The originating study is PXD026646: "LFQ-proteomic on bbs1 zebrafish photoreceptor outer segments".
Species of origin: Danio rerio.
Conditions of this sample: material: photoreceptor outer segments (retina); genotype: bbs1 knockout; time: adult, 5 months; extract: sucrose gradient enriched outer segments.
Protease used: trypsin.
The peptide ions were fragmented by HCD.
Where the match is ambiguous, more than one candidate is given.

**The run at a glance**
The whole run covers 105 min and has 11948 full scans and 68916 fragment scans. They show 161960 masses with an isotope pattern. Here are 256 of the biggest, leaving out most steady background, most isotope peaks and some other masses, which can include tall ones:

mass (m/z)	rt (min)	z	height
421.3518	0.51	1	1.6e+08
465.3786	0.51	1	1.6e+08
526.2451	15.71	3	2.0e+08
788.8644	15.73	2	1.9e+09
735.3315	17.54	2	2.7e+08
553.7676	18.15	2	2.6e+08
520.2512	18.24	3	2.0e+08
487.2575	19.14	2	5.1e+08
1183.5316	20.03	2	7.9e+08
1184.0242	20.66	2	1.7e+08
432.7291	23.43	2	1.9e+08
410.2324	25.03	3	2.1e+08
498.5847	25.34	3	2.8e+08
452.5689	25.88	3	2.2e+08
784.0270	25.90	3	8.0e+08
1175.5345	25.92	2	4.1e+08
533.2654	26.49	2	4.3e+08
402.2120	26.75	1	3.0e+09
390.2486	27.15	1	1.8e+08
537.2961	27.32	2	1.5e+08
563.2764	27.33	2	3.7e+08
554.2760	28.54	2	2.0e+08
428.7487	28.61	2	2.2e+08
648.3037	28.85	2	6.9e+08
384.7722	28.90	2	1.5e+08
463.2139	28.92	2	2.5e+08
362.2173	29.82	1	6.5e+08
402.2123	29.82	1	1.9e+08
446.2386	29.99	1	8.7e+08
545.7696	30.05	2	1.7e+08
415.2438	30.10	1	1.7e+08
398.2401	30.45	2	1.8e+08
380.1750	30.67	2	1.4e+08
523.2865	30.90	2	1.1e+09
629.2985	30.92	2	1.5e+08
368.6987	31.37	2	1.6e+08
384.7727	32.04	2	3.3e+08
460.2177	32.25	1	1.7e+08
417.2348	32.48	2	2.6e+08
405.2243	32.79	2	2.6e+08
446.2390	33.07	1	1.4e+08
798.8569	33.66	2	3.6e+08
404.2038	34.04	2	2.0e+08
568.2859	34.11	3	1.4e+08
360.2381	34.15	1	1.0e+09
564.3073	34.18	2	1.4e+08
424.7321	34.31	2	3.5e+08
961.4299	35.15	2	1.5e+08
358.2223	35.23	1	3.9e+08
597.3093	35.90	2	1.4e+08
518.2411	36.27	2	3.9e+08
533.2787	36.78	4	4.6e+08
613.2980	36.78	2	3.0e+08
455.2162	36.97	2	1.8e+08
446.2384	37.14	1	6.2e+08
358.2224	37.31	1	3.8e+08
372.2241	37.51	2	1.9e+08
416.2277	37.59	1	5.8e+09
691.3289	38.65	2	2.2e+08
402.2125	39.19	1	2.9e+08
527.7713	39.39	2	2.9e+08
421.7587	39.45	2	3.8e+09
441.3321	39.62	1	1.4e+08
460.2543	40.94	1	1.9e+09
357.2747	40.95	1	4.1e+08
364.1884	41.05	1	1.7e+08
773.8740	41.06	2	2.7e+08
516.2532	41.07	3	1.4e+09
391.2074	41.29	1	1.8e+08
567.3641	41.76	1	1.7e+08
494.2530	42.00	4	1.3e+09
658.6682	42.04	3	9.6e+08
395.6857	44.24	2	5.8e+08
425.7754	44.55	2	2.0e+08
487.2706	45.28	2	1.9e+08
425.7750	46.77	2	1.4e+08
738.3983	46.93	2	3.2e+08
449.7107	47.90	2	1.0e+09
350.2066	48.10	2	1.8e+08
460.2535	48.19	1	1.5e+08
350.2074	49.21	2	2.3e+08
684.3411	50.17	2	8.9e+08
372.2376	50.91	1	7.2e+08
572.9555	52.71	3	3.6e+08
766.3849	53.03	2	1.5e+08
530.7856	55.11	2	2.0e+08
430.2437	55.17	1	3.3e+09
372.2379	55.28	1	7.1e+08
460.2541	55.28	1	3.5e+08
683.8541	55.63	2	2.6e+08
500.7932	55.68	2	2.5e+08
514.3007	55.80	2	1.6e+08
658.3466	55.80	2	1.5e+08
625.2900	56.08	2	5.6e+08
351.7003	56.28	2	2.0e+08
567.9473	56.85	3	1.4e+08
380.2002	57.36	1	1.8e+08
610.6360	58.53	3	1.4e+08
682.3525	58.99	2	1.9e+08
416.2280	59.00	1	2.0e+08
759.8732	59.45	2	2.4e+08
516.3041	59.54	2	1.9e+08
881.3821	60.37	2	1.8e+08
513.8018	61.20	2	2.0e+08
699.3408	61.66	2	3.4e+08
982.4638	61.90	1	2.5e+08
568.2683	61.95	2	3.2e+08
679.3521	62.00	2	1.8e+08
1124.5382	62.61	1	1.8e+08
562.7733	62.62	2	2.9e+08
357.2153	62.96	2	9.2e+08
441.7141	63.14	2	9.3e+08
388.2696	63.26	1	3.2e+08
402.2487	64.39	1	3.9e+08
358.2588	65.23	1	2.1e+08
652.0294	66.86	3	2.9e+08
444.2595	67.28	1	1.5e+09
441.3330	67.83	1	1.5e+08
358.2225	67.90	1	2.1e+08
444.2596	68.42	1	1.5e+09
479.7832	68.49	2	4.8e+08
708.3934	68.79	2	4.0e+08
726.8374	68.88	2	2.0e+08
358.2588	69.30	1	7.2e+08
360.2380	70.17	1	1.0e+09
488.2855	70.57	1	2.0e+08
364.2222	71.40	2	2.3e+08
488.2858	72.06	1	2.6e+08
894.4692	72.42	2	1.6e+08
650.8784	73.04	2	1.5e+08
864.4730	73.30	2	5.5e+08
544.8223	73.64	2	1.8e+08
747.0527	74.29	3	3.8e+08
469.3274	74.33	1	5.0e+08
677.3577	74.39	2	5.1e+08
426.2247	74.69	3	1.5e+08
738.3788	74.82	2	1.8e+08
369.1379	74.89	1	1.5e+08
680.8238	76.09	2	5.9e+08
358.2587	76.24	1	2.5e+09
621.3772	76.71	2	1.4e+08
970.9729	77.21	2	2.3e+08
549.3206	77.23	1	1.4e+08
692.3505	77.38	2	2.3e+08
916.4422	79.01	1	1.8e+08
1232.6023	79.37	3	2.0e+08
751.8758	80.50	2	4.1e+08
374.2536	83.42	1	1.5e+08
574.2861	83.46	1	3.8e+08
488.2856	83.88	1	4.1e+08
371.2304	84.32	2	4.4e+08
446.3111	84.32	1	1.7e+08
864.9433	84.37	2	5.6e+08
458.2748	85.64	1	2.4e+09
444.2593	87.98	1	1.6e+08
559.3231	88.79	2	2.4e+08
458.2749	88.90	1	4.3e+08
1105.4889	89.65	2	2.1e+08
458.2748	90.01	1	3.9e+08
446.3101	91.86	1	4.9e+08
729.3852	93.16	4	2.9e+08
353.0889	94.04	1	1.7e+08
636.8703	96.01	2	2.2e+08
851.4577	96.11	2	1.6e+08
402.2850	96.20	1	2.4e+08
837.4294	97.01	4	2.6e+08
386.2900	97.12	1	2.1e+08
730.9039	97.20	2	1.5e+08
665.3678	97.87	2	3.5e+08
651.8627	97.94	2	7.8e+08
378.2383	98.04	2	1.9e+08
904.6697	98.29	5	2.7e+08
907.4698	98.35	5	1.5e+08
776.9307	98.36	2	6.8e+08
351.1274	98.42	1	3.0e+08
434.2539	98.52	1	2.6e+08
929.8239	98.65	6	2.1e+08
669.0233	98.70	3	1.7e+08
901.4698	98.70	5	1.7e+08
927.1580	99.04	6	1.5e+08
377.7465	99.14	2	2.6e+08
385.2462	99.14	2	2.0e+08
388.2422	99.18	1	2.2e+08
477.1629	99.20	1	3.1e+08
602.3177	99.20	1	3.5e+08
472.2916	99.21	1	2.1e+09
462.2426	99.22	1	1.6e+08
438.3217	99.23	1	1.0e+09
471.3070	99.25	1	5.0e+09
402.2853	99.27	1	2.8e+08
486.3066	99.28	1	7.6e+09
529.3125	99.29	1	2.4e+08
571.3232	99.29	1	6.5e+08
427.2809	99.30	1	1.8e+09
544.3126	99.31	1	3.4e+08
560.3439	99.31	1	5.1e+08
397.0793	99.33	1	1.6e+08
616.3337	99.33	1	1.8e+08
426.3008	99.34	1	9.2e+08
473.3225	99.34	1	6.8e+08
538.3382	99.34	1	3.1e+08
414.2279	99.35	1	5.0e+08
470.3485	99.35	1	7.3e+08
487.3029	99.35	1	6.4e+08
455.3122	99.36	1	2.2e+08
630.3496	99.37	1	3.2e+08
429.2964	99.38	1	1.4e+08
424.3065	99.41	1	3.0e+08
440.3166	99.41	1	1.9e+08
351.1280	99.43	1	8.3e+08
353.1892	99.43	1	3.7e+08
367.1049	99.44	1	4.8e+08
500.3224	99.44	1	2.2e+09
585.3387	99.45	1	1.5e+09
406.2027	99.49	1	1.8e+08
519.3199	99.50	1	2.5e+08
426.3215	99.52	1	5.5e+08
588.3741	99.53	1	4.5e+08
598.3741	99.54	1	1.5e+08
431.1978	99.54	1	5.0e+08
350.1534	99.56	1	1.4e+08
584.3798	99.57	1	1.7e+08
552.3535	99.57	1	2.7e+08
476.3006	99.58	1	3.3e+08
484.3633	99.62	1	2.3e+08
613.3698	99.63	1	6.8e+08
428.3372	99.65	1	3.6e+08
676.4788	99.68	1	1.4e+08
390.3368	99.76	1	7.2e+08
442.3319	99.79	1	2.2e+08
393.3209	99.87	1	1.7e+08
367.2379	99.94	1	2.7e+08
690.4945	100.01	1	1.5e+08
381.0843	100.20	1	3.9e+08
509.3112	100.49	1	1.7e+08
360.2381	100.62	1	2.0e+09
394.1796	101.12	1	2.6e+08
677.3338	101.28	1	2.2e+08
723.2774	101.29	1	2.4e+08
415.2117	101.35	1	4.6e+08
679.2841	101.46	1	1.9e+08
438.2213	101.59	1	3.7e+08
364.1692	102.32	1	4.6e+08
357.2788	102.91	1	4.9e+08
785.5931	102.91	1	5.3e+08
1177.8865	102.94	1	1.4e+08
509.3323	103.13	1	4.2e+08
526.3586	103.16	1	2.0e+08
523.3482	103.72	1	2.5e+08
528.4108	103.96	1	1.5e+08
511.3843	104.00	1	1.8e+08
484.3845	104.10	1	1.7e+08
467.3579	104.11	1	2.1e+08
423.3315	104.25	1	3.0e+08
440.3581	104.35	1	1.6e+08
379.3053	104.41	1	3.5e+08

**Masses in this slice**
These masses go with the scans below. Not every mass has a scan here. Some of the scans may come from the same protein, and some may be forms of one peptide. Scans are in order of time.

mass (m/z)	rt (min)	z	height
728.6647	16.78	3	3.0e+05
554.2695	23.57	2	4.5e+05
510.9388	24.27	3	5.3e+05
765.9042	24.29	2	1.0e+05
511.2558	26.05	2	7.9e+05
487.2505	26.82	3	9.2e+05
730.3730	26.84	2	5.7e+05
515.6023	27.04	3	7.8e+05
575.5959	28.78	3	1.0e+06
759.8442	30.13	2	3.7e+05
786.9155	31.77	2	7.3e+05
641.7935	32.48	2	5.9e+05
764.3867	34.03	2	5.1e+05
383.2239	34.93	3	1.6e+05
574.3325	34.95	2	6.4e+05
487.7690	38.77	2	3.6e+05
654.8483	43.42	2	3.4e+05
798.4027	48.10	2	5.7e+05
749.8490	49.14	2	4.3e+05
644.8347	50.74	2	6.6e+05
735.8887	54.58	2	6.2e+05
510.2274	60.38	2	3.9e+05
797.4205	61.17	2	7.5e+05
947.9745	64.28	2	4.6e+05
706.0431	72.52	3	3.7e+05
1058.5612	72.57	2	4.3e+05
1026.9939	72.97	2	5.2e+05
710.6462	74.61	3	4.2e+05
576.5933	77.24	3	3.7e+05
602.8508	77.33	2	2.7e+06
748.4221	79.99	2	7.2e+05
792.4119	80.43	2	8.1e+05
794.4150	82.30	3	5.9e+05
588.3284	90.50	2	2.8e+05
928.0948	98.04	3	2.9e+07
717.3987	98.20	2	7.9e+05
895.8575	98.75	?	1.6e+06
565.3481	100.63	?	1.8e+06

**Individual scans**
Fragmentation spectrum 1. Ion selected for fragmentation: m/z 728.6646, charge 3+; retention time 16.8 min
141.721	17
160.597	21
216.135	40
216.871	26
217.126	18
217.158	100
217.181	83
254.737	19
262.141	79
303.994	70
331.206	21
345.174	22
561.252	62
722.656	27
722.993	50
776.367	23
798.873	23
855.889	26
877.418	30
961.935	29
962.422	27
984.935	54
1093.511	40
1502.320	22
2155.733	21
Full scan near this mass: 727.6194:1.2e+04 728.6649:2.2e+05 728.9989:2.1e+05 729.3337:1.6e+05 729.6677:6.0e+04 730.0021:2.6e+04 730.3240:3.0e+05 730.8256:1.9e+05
Peak identities: 262.141 y2, 561.252 y5, 776.367 y7, 877.418 y8, 1093.511 y10, 855.889 y16(2+), 984.935 y18(2+), 216.135 b2, 345.174 b3, 961.935 b18(2+), 722.656 prec-H2O(3+), 722.993 prec-NH3(3+)
Rank 1: SKEEDTSSVQSETSKPSDDK
Estimated probability: 0.90
From: Uncharacterized protein map1ab isoform X1 (map1ab, A0AC58IY35)

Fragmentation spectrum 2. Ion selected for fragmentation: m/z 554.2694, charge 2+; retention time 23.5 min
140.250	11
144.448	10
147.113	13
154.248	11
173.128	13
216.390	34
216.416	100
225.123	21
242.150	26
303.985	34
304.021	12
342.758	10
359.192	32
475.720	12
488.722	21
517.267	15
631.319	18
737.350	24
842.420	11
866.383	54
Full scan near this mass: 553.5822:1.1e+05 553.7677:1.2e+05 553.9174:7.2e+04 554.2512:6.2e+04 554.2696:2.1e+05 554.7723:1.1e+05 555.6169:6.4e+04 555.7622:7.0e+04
Peak identities: 147.113 y1, 359.192 y3, 517.267 y5, 737.350 y7, 866.383 y8, 242.150 b2, 488.722 y9-H2O(2+), 225.123 b2-NH3
Rank 1: LQEGYASPDK
Estimated probability: 0.99
From: Uncharacterized protein map1ab isoform X1 (map1ab, A0AC58IY35)

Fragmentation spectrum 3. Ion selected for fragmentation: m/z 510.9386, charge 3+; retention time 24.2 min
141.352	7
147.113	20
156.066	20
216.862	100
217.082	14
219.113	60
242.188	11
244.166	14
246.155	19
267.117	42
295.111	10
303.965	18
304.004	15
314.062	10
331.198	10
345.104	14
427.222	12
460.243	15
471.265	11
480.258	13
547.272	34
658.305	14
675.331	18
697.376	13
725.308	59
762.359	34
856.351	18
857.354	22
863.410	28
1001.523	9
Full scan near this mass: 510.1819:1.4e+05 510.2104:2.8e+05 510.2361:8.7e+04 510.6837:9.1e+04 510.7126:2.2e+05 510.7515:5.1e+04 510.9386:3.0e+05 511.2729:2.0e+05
Peak identities: 147.113 y1, 244.166 y2, 331.198 y3, 460.243 y4, 547.272 y5, 675.331 y6, 762.359 y7, 863.410 y8, 242.188 b2, 658.305 y6-NH3, 427.222 internal PTEV
Rank 1: IKPTEVTSQSESPK
Estimated probability: 0.99
From: Uncharacterized protein map1ab isoform X1 (map1ab, A0AC58IY35)

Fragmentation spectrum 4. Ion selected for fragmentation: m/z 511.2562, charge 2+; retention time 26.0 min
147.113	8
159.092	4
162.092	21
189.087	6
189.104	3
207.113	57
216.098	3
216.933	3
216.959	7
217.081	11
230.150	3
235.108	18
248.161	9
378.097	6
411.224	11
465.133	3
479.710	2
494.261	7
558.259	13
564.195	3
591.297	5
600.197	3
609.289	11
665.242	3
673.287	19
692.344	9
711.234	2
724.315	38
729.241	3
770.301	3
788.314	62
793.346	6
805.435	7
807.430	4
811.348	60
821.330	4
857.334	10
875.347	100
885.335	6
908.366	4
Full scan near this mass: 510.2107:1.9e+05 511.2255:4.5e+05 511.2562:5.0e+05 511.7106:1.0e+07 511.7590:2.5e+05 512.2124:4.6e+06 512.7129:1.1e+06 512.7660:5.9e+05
Peak identities: 147.113 y1, 591.297 y5, 692.344 y6, 805.435 y7, 217.081 b2, 189.087 a2
Rank 1: SEITTVEDK
Estimated probability: 0.90
From: Uncharacterized protein map1ab isoform X1 (map1ab, A0AC58IY35)
Apparently also in the isolation window: FSDDM[+15.9949]YTK (2+), giving 235.108 b2, 248.161 y2, 411.224 y3, 558.259 y4, 673.287 y5, 788.314 y6, 875.347 y7

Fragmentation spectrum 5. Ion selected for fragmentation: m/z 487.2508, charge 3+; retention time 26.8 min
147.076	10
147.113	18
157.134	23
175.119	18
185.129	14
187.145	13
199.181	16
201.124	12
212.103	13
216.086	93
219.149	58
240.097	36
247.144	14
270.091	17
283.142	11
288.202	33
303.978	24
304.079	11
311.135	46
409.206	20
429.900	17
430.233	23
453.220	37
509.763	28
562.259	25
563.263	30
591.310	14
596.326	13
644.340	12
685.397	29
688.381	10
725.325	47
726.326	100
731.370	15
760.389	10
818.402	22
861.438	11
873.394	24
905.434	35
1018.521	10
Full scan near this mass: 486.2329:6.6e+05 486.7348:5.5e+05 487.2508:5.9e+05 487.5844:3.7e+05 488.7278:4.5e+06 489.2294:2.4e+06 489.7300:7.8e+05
Peak identities: 147.113 y1, 644.340 y6, 731.370 y7, 818.402 y8, 905.434 y9, 453.220 y9(2+), 1018.521 y10, 509.763 y10(2+), 240.097 b2-H2O, 311.135 b3-H2O
Rank 1: EQAILSSSSHSVSK
Estimated probability: 0.90
From: Uncharacterized protein map1ab isoform X1 (map1ab, A0AC58IY35)

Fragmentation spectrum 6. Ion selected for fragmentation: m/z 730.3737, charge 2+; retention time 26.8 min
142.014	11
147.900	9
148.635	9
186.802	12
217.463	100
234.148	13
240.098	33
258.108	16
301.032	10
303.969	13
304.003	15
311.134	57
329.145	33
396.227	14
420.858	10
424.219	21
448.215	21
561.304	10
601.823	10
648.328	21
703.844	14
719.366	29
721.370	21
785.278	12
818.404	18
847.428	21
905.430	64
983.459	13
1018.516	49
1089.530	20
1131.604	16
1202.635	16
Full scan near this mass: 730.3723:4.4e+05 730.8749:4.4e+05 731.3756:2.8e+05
The same neutral mass as scan 5, in a different charge state and at about the same time. Shared peaks include that scan's y8, y9 and y10.
Peak identities: 234.148 y2, 818.404 y8, 905.430 y9, 1018.516 y10, 1131.604 y11, 1202.635 y12, 601.823 y12(2+), 258.108 b2, 329.145 b3, 240.098 b2-H2O, 311.134 b3-H2O, 424.219 b4-H2O, 721.370 prec-H2O(2+)
Rank 1: EQAILSSSSHSVSK
Estimated probability: 0.90
From: Uncharacterized protein map1ab isoform X1 (map1ab, A0AC58IY35)

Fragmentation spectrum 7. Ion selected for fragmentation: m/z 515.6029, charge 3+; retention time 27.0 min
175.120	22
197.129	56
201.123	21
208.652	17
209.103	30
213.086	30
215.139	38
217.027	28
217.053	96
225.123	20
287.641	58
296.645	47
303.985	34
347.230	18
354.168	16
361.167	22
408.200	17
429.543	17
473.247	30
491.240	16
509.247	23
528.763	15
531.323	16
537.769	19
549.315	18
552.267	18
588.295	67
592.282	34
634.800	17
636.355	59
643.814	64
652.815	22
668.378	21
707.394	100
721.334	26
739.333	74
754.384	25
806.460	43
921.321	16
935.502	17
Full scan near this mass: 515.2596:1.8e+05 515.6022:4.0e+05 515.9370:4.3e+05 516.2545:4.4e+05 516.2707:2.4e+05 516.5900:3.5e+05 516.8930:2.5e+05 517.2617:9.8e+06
Peak identities: 347.230 y3, 549.315 y5, 636.355 y6, 707.394 y7, 806.460 y8, 935.502 y9, 209.103 b2, 408.200 b4, 509.247 b5, 739.333 b7, 491.240 b5-H2O, 592.282 b6-H2O, 296.645 b6-H2O(2+), 721.334 b7-H2O, 361.167 b7-H2O(2+), 634.800 b13-NH3(2+), 201.123 internal SL
Rank 1: HAAQTTEVASTTSLK
Estimated probability: 0.99
From: Uncharacterized protein map1ab isoform X1 (map1ab, A0AC58IY35)

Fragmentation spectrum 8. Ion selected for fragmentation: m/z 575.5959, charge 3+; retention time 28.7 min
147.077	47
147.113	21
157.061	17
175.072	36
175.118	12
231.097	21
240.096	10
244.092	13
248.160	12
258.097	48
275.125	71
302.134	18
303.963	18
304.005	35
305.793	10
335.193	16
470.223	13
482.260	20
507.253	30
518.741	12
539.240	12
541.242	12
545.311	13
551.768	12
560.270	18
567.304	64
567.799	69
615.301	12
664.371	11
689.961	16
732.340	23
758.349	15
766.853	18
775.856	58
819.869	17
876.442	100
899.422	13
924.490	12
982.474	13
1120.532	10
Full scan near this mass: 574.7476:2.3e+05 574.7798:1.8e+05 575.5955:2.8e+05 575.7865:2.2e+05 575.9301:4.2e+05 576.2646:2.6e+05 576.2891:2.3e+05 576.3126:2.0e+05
Peak identities: 147.113 y1, 248.160 y2, 335.193 y3, 482.260 y4, 982.474 y9, 560.270 y10(2+), 732.340 y13(2+), 775.856 y14(2+), 175.072 b2, 615.301 y11-H2O(2+), 766.853 y14-H2O(2+), 157.061 b2-H2O, 244.092 b3-H2O, 147.077 a2
Rank 1: SSSSEQHTDANVFSTK
Estimated probability: 0.99
From: Uncharacterized protein map1ab isoform X1 (map1ab, A0AC58IY35)

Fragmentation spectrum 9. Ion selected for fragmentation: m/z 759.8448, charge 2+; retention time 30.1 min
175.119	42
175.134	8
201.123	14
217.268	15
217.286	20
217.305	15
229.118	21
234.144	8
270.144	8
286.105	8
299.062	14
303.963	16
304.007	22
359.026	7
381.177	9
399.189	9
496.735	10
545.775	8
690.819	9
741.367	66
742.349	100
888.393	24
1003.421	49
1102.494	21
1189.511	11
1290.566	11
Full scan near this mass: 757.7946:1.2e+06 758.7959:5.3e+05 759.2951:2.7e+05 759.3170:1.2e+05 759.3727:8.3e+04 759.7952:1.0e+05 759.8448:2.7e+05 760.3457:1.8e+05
Peak identities: 234.144 y2, 888.393 y8, 1003.421 y9, 1102.494 y10, 1189.511 y11, 1290.566 y12, 229.118 b2, 399.189 b4-H2O, 201.123 a2
Rank 1: LDTSVDSSSTYESK
Estimated probability: 0.90
From: Uncharacterized protein map1ab isoform X1 (map1ab, A0AC58IY35)

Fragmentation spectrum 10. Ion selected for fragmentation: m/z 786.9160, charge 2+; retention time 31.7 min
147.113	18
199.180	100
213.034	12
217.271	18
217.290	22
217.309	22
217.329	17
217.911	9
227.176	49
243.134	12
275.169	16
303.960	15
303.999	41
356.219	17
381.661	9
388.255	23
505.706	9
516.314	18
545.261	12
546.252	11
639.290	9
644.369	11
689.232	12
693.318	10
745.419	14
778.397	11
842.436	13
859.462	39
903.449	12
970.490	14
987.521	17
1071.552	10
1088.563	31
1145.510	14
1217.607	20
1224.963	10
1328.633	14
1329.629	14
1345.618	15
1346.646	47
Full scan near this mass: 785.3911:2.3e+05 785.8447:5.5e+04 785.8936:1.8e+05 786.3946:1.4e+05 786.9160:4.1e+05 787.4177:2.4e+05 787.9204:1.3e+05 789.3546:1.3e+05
Peak identities: 147.113 y1, 275.169 y2, 388.255 y3, 516.314 y4, 644.369 y5, 745.419 y6, 859.462 y7, 987.521 y8, 1088.563 y9, 1217.607 y10, 1346.646 y11, 227.176 b2, 356.219 b3, 842.436 y7-NH3, 970.490 y8-NH3, 1071.552 y9-NH3, 1328.633 y11-H2O, 1329.629 y11-NH3, 199.180 a2, 778.397 prec-NH3(2+), 243.134 internal IE
Rank 1: LIEETQNTQQLQK
Estimated probability: 0.99
From: Uncharacterized protein map1ab isoform X1 (map1ab, A0AC58IY35)

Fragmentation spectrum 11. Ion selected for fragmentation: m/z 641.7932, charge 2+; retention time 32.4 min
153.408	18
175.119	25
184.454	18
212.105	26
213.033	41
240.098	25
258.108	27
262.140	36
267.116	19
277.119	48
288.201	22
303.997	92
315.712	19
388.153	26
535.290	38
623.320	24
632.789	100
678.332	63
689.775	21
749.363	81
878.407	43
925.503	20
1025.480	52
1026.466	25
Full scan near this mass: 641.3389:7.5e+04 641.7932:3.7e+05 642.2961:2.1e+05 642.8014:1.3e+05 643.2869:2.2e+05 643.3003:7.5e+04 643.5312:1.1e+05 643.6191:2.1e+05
Peak identities: 262.140 y2, 678.332 y6, 749.363 y7, 878.407 y8, 1025.480 y9, 258.108 b2, 240.098 b2-H2O, 388.153 b3-NH3, 632.789 prec-H2O(2+), 277.119 internal EF
Rank 1: QEFEATSVEDK
Estimated probability: 0.95
From: Uncharacterized protein map1ab isoform X1 (map1ab, A0AC58IY35)

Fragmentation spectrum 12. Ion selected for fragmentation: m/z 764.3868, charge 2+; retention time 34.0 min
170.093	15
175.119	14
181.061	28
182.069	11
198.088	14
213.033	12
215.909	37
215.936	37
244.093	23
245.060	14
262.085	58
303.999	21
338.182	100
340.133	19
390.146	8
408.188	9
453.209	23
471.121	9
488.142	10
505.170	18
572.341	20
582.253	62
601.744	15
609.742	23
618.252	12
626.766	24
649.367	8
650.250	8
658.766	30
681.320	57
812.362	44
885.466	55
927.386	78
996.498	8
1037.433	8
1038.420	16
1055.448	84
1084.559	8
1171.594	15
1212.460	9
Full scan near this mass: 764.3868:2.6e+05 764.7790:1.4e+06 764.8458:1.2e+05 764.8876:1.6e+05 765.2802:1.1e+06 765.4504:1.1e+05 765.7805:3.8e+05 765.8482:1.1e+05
Peak identities: 572.341 y5, 885.466 y8, 1084.559 y10, 1171.594 y11, 244.093 b2, 996.498 y9-NH3
Rank 1: ENISAQPSEPSIQK
Estimated probability: 0.90
From: Uncharacterized protein map1ab isoform X1 (map1ab, A0AC58IY35)

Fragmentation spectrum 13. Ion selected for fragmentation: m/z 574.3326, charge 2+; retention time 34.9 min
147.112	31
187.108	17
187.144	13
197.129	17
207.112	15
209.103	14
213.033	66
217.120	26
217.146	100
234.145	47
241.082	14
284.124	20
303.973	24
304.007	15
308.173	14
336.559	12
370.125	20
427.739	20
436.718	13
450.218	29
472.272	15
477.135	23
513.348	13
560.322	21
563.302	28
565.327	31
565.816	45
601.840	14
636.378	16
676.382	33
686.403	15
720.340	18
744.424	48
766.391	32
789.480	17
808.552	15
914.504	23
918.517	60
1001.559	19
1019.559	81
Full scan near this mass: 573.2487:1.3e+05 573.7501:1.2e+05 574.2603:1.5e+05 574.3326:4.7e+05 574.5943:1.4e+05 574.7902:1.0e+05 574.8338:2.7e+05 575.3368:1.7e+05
Peak identities: 147.112 y1, 234.145 y2, 450.218 y4, 563.302 y5, 676.382 y6, 789.480 y7, 918.517 y8, 1019.559 y9, 472.272 b4, 914.504 b8, 1001.559 b9, 217.120 y2-NH3, 565.327 prec-H2O(2+), 565.816 prec-NH3(2+)
Rank 1: KTELILSESK
Estimated probability: 0.99
From: Uncharacterized protein map1ab isoform X1 (map1ab, A0AC58IY35)

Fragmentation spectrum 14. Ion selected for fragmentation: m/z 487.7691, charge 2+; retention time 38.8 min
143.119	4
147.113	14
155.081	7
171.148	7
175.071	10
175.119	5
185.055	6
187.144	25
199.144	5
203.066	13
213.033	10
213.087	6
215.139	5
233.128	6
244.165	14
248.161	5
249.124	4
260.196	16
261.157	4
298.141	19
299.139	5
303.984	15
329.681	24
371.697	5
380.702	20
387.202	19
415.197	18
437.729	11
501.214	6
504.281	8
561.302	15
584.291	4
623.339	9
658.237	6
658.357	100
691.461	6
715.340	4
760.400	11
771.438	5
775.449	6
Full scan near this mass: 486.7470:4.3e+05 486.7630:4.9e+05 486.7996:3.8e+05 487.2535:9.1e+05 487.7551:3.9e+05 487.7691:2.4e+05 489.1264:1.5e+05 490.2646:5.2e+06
Peak identities: 147.113 y1, 260.196 y2, 623.339 y5, 760.400 y6, 380.702 y6(2+), 215.139 b2, 715.340 b6, 371.697 y6-H2O(2+), 187.144 a2
Rank 1: TLHSFELK
Estimated probability: 0.95
From: Uncharacterized protein map1ab isoform X1 (map1ab, A0AC58IY35)

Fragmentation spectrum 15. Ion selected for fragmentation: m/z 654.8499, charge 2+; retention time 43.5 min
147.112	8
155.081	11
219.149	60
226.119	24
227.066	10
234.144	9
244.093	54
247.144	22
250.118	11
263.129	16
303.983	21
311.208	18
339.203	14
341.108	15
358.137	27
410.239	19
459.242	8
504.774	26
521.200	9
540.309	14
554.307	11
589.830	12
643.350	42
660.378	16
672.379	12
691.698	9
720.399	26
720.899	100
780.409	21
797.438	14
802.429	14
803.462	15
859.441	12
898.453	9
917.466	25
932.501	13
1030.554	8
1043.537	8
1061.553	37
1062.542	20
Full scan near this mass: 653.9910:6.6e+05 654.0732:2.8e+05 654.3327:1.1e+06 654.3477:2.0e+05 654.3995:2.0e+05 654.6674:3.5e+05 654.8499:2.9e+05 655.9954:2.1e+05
Peak identities: 147.112 y1, 234.144 y2, 803.462 y7, 932.501 y8, 1061.553 y9, 247.144 b2, 1043.537 y9-H2O, 219.149 a2
Rank 1: FVEETQLQVSK as its M+1 isotope
Estimated probability: 0.99
From: Uncharacterized protein map1ab isoform X1 (map1ab, A0AC58IY35)

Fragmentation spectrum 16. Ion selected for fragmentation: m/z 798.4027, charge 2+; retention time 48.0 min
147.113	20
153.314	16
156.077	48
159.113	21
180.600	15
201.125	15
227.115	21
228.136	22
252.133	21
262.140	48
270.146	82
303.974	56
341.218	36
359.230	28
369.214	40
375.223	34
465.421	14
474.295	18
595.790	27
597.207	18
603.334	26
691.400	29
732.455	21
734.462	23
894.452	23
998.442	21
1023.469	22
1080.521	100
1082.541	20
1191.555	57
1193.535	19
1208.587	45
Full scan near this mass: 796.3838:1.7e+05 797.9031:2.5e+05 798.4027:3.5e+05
Peak identities: 147.113 y1, 262.140 y2, 375.223 y3, 474.295 y4, 603.334 y5, 894.452 y7, 1080.521 y9, 1208.587 y10, 201.125 b2, 1191.555 y10-NH3, 595.790 y10-H2O(2+), 270.146 b3-H2O, 369.214 b4-H2O, 228.136 internal VQ
Rank 1: LSSVQGEQYEVIDK as its M+1 isotope
Estimated probability: 0.99
From: Uncharacterized protein map1ab isoform X1 (map1ab, A0AC58IY35)

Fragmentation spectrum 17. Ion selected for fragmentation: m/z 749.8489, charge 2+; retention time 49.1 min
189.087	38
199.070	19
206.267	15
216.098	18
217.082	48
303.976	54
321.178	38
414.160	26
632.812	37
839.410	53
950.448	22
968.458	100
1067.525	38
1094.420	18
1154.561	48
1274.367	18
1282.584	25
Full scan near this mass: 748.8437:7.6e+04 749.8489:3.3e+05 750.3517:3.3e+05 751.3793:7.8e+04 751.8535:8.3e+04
Peak identities: 321.178 y3, 839.410 y7, 968.458 y8, 1067.525 y9, 1154.561 y10, 217.082 b2, 950.448 y8-H2O, 632.812 y11-H2O(2+), 199.070 b2-H2O, 414.160 b4-H2O, 189.087 a2, 216.098 internal QS
Rank 1: SEQSVEFEEISSK
Estimated probability: 0.99
From: Uncharacterized protein map1ab isoform X1 (map1ab, A0AC58IY35)

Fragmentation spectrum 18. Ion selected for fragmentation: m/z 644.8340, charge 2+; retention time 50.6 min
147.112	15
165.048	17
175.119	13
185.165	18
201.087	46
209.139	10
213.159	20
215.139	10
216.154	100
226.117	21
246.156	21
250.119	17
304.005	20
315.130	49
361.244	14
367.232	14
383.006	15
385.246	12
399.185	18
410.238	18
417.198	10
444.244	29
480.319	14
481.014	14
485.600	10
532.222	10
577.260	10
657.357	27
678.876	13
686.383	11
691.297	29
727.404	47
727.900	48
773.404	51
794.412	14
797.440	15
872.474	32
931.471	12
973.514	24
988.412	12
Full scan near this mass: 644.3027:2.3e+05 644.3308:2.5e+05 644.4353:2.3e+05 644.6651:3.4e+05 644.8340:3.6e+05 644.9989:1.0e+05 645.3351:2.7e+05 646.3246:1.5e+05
Peak identities: 147.112 y1, 444.244 y4, 773.404 y7, 872.474 y8, 973.514 y9, 417.198 b4, 399.185 b4-H2O
Rank 1: SDLTVSELPAEK
Estimated probability: 0.99
From: Uncharacterized protein map1ab isoform X1 (map1ab, A0AC58IY35)

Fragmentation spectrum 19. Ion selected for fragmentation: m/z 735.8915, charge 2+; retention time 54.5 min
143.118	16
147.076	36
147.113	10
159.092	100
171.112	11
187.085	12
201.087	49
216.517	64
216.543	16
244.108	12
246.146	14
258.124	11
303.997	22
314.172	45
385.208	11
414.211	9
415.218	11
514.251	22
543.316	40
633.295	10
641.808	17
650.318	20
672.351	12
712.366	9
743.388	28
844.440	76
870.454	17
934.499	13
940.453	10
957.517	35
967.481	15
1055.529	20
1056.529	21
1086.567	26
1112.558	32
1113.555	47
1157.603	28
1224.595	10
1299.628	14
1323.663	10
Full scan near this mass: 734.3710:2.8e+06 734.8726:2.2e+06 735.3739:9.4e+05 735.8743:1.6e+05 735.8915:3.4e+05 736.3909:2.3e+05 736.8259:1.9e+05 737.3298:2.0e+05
Peak identities: 147.113 y1, 543.316 y5, 672.351 y6, 743.388 y7, 844.440 y8, 957.517 y9, 1086.567 y10, 1157.603 y11, 201.087 b2, 314.172 b3, 385.208 b4, 514.251 b5, 414.211 y8-NH3(2+), 415.218 internal AEIT
Rank 1: AEIAEITAEPVAEK
Estimated probability: 0.99
From: Uncharacterized protein map1ab isoform X1 (map1ab, A0AC58IY35)

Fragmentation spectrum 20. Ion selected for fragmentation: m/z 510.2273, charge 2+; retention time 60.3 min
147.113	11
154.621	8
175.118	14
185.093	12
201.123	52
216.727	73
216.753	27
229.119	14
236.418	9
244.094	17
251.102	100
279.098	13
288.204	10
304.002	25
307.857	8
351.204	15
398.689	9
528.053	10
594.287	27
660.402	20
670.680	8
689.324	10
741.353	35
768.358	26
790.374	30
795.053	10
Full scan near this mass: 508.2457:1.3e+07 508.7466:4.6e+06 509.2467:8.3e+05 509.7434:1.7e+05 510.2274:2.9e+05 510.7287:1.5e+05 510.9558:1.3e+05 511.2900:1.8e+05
Peak identities: 147.113 y1, 351.204 y3, 594.287 y5, 741.353 y6, 279.098 b2, 251.102 a2
Rank 1: DYFDQFGK
Estimated probability: 0.95
From: Heterogeneous nuclear ribonucleoprotein A1 (hnrnpa1b, Q803K3)

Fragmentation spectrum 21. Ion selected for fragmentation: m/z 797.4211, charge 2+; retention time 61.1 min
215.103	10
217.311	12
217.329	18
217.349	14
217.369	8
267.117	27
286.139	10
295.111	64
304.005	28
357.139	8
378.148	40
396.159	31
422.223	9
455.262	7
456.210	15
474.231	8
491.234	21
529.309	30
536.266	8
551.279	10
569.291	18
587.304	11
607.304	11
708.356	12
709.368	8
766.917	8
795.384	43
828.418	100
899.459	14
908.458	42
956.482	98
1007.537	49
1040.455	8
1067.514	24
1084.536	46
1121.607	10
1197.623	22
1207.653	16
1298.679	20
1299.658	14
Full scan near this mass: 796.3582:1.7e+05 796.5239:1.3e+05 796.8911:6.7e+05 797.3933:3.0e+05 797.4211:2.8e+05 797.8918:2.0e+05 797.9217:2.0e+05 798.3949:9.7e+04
Peak identities: 422.223 y4, 536.266 y5, 607.304 y6, 708.356 y7, 795.384 y8, 1007.537 y10, 1207.653 y12, 215.103 b2, 286.139 b3, 587.304 b6, 456.210 b5-H2O, 569.291 b6-H2O
Rank 1: VDATSIVLSTANTSSK
Estimated probability: 0.99
From: Uncharacterized protein map1ab isoform X1 (map1ab, A0AC58IY35)
Apparently also in the isolation window: M[+15.9949]FTIQGAPSDSGPLR (2+), giving 295.111 b2, 396.159 b3, 529.309 y5, 828.418 y8, 899.459 y9, 956.482 y10, 1084.536 y11, 1197.623 y12

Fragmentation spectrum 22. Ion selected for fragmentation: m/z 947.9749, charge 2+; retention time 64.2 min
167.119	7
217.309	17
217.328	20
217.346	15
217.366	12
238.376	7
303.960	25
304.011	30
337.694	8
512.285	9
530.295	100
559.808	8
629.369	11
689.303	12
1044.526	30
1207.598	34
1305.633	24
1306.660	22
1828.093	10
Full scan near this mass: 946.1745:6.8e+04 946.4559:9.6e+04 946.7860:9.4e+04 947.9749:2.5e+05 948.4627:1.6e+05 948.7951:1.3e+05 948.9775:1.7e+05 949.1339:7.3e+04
Peak identities: 530.295 y5, 629.369 y6, 1044.526 y11, 1207.598 y12, 1306.660 y13, 512.285 y5-H2O
Rank 1: DSVSSLVYGGTAEVPQTGK
Estimated probability: 0.90
From: Uncharacterized protein map1ab isoform X1 (map1ab, A0AC58IY35)

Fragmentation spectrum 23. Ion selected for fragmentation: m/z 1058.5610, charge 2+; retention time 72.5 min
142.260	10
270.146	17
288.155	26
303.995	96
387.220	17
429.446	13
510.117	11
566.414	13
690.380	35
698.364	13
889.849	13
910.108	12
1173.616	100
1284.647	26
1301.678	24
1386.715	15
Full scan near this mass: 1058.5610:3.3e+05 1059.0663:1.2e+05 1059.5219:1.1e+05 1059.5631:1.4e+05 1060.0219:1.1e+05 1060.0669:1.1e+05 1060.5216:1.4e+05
Peak identities: 1173.616 y11, 1301.678 y12, 288.155 b3, 387.220 b4, 1284.647 y12-NH3, 270.146 b3-H2O, 698.364 b7-H2O
Rank 1: SSLVLDTVQPITQTEATQGK
Estimated probability: 0.60
From: Uncharacterized protein map1ab isoform X1 (map1ab, A0AC58IY35), if the peptide is right

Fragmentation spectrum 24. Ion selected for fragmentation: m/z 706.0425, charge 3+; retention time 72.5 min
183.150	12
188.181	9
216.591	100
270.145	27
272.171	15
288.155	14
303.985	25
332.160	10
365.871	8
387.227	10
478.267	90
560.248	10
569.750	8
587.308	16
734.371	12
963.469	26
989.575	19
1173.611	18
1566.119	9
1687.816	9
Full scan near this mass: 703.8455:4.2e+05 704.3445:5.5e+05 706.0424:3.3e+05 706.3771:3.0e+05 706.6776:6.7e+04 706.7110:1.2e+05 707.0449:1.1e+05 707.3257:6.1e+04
Peak identities: 734.371 y7, 963.469 y9, 1173.611 y11, 587.308 y11(2+), 288.155 b3, 387.227 b4, 270.145 b3-H2O
Rank 1: SSLVLDTVQPITQTEATQGK
Estimated probability: 0.90
From: Uncharacterized protein map1ab isoform X1 (map1ab, A0AC58IY35)

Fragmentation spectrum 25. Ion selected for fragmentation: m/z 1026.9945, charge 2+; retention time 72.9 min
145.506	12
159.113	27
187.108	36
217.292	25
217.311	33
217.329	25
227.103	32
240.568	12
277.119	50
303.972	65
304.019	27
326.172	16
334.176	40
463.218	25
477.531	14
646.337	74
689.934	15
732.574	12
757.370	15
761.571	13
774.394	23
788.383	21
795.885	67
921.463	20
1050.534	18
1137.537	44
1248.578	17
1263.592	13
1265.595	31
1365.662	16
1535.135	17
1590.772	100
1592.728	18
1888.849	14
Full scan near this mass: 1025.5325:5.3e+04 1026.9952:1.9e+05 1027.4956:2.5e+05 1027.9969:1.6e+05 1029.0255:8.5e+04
Peak identities: 646.337 y6, 774.394 y7, 921.463 y8, 1137.537 y10, 1265.595 y11, 1590.772 y14, 795.885 y14(2+), 187.108 b2, 334.176 b3, 463.218 b4, 788.383 b7, 757.370 y7-NH3, 1248.578 y11-NH3, 1888.849 b17-H2O, 159.113 a2, 227.103 internal EP, 277.119 internal FE, 326.172 internal PEV
Rank 1: SVFEPEVQSEFQPVTSDK
Estimated probability: 0.90
From: Uncharacterized protein map1ab isoform X1 (map1ab, A0AC58IY35)

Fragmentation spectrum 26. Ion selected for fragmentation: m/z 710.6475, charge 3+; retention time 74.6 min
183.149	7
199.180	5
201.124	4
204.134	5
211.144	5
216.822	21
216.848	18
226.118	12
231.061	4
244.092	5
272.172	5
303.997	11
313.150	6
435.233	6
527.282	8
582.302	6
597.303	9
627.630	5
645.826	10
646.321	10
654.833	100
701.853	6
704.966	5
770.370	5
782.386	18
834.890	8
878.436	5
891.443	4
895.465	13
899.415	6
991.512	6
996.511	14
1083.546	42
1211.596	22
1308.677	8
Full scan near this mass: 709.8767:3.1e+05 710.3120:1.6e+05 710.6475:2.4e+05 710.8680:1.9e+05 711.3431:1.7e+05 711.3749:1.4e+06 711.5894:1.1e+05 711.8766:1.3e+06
Peak identities: 204.134 y2, 770.370 y12(2+), 834.890 y13(2+), 899.415 y14(2+), 231.061 b2
Rank 1: DDTEENHLRDYFDQFGK as its M+1 isotope
Estimated probability: 0.90
From: Heterogeneous nuclear ribonucleoprotein A1 (hnrnpa1b, Q803K3)

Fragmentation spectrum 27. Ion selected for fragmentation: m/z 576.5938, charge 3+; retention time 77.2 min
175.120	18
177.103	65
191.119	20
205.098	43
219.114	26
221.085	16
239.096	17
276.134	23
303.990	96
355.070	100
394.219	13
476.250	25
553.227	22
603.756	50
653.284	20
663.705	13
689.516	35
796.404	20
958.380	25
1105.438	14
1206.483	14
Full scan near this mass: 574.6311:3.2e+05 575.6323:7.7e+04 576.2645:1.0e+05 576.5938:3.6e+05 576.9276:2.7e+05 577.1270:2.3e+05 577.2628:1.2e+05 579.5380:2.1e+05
Peak identities: 175.120 y1, 476.250 y4, 958.380 y8, 1105.438 y9, 553.227 y9(2+), 1206.483 y10, 603.756 y10(2+), 653.284 y11(2+), 205.098 b2, 276.134 b3, 177.103 a2, 191.119 internal FA-CO, 219.114 internal FA
Rank 1: GFAFVTFDDHDSVDR
Estimated probability: 0.99
From: Heterogeneous nuclear ribonucleoprotein A1 (hnrnpa1b, Q803K3)

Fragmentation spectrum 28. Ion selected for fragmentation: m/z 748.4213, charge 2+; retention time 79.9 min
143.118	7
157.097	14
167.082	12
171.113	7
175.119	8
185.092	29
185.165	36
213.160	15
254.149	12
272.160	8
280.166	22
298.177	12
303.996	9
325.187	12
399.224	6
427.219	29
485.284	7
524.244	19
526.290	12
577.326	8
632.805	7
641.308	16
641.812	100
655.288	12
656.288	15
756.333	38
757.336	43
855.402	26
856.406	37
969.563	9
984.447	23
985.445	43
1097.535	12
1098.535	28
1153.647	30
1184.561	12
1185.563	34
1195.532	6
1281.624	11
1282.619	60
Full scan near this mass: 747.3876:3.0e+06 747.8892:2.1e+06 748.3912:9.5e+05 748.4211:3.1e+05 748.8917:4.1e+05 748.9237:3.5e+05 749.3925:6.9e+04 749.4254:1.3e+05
Peak identities: 969.563 y9, 485.284 y9(2+), 1153.647 y11, 577.326 y11(2+), 171.113 b2, 272.160 b3, 254.149 b3-H2O, 325.187 b4-H2O, 143.118 a2
Rank 1: AVTAPSPLVDDVLAK
Estimated probability: 0.65
From: Uncharacterized protein map1ab isoform X1 (map1ab, A0AC58IY35), if the peptide is right
Apparently also in the isolation window: VLPSLEVTMGYER (2+), giving 175.119 y1, 213.160 b2, 524.244 y4, 655.288 y5, 756.333 y6, 855.402 y7, 984.447 y8, 1097.535 y9, 1184.561 y10

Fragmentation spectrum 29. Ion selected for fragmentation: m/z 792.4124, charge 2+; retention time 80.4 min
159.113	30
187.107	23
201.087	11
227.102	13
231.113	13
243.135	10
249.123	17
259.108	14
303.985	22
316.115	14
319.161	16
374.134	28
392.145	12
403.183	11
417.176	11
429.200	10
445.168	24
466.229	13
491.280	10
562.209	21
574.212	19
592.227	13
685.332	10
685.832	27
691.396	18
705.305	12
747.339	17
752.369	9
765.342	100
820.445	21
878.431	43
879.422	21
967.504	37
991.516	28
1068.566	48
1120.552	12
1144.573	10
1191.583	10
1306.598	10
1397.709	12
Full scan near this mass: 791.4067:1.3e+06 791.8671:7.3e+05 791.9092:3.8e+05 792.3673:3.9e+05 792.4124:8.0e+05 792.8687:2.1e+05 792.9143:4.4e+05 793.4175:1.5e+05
Peak identities: 491.280 y5, 691.396 y7, 820.445 y8, 967.504 y9, 1068.566 y10, 1397.709 y13, 187.107 b2, 403.183 b4, 159.113 a2
Rank 1: SVTDLTFESITTAAK
Estimated probability: 0.99
From: Uncharacterized protein map1ab isoform X1 (map1ab, A0AC58IY35)

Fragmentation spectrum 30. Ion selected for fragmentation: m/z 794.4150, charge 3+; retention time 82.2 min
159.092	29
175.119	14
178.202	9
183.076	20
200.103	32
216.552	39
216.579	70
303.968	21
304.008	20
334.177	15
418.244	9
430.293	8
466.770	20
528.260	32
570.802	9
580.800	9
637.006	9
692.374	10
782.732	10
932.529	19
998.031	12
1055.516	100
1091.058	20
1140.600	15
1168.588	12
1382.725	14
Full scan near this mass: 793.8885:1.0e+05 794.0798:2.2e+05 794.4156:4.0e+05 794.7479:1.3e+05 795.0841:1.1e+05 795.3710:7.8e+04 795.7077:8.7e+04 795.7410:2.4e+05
Peak identities: 175.119 y1, 1055.516 y9, 528.260 y9(2+), 1168.588 y10, 1382.725 y12, 998.031 y18(2+), 1091.058 y19(2+), 200.103 b2, 183.076 b2-NH3, 159.092 imm(W)
Rank 1: AQWGTNLQVTLIPTHDTEVTR as its M+1 isotope
Estimated probability: 0.90
From: Uncharacterized protein map1ab isoform X1 (map1ab, A0AC58IY35)

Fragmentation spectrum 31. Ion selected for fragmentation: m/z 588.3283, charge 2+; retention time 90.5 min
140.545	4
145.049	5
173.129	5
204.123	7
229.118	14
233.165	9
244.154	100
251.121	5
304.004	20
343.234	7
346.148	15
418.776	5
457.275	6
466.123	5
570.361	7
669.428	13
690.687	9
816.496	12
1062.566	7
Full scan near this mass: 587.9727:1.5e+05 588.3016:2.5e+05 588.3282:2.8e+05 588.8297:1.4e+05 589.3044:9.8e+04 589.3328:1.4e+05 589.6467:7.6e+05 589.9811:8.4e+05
Peak identities: 343.234 y3, 457.275 y4, 570.361 y5, 669.428 y6, 816.496 y7, 1062.566 y9, 229.118 b2
Rank 1: LDMFVLNPVK
Estimated probability: 0.99
From: Uncharacterized protein map1ab isoform X1 (map1ab, A0AC58IY35)

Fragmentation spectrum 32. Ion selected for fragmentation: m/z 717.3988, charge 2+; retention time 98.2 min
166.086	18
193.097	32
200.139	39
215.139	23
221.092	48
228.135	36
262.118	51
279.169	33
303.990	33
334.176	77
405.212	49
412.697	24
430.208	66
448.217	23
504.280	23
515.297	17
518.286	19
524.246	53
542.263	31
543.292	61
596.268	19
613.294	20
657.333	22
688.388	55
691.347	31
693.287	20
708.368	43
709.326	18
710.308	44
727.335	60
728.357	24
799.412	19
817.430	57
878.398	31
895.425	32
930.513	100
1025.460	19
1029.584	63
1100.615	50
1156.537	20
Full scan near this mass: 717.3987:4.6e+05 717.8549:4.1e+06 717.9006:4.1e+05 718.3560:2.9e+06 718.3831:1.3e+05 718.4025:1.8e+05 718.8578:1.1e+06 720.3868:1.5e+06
Peak identities: 518.286 y4, 688.388 y6, 817.430 y7, 930.513 y8, 1029.584 y9, 515.297 y9(2+), 1100.615 y10, 221.092 b2, 334.176 b3, 405.212 b4, 504.280 b5, 799.412 y7-H2O, 193.097 a2
Rank 1: GYLAVLEGLEIEK
Estimated probability: 0.99
From: Uncharacterized protein map1ab isoform X1 (map1ab, A0AC58IY35)

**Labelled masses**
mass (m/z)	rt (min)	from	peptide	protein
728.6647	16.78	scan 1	SKEEDTSSVQSETSKPSDDK	map1ab
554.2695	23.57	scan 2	LQEGYASPDK	map1ab
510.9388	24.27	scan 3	IKPTEVTSQSESPK	map1ab
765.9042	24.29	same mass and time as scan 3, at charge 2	IKPTEVTSQSESPK	map1ab
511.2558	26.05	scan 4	SEITTVEDK	map1ab
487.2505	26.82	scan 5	EQAILSSSSHSVSK	map1ab
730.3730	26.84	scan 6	EQAILSSSSHSVSK	map1ab
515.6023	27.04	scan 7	HAAQTTEVASTTSLK	map1ab
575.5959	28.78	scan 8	SSSSEQHTDANVFSTK	map1ab
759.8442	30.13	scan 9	LDTSVDSSSTYESK	map1ab
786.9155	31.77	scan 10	LIEETQNTQQLQK	map1ab
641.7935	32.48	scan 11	QEFEATSVEDK	map1ab
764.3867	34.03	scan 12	ENISAQPSEPSIQK	map1ab
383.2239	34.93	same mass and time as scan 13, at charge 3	KTELILSESK	map1ab
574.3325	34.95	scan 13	KTELILSESK	map1ab
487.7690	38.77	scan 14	TLHSFELK	map1ab
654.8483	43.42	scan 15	FVEETQLQVSK as its M+1 isotope	map1ab
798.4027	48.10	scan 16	LSSVQGEQYEVIDK as its M+1 isotope	map1ab
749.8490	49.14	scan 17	SEQSVEFEEISSK	map1ab
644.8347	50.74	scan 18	SDLTVSELPAEK	map1ab
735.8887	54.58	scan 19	AEIAEITAEPVAEK	map1ab
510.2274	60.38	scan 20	DYFDQFGK	hnrnpa1b
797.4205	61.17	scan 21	VDATSIVLSTANTSSK	map1ab
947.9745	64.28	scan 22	DSVSSLVYGGTAEVPQTGK	map1ab
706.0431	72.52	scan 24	SSLVLDTVQPITQTEATQGK	map1ab
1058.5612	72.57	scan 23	SSLVLDTVQPITQTEATQGK (uncertain)	map1ab, if the peptide is right
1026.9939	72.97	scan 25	SVFEPEVQSEFQPVTSDK	map1ab
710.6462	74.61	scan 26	DDTEENHLRDYFDQFGK as its M+1 isotope	hnrnpa1b
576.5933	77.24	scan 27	GFAFVTFDDHDSVDR	hnrnpa1b
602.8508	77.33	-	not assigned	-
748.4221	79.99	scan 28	AVTAPSPLVDDVLAK (uncertain)	map1ab, if the peptide is right
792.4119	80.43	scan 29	SVTDLTFESITTAAK	map1ab
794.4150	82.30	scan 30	AQWGTNLQVTLIPTHDTEVTR as its M+1 isotope	map1ab
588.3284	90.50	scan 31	LDMFVLNPVK	map1ab
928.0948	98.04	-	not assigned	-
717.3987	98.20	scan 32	GYLAVLEGLEIEK	map1ab
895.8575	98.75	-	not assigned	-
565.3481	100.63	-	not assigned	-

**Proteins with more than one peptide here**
- Scans 1, 2, 3, 4, 5, 6, 7, 8, 9, 10, 11, 12, 13, 14, 15, 16, 17, 18, 19, 21, 22, 24, 25, 29, 30, 31 and 32: 26 peptides of Uncharacterized protein map1ab isoform X1 (map1ab, A0AC58IY35). These scans cover residues 473-482, 758-771, 798-823, 1159-1178, 1246-1255, 1303-1316, 1558-1570, 1703-1717, 1803-1815, 1935-1952, 1970-1982, 1990-2000, 2045-2065, 2082-2090, 2250-2263, 2289-2304, 2504-2517, 2795-2813, 2829-2842, 2847-2866, 3045-3059, 3105-3128 and 3724-3744 of its 3782 residues. Scans 23 and 28 may belong here too.
- Scans 20, 26 and 27: 3 peptides of Heterogeneous nuclear ribonucleoprotein A1 (hnrnpa1b, Q803K3). These scans cover residues 133-149 and 166-180 of its 422 residues.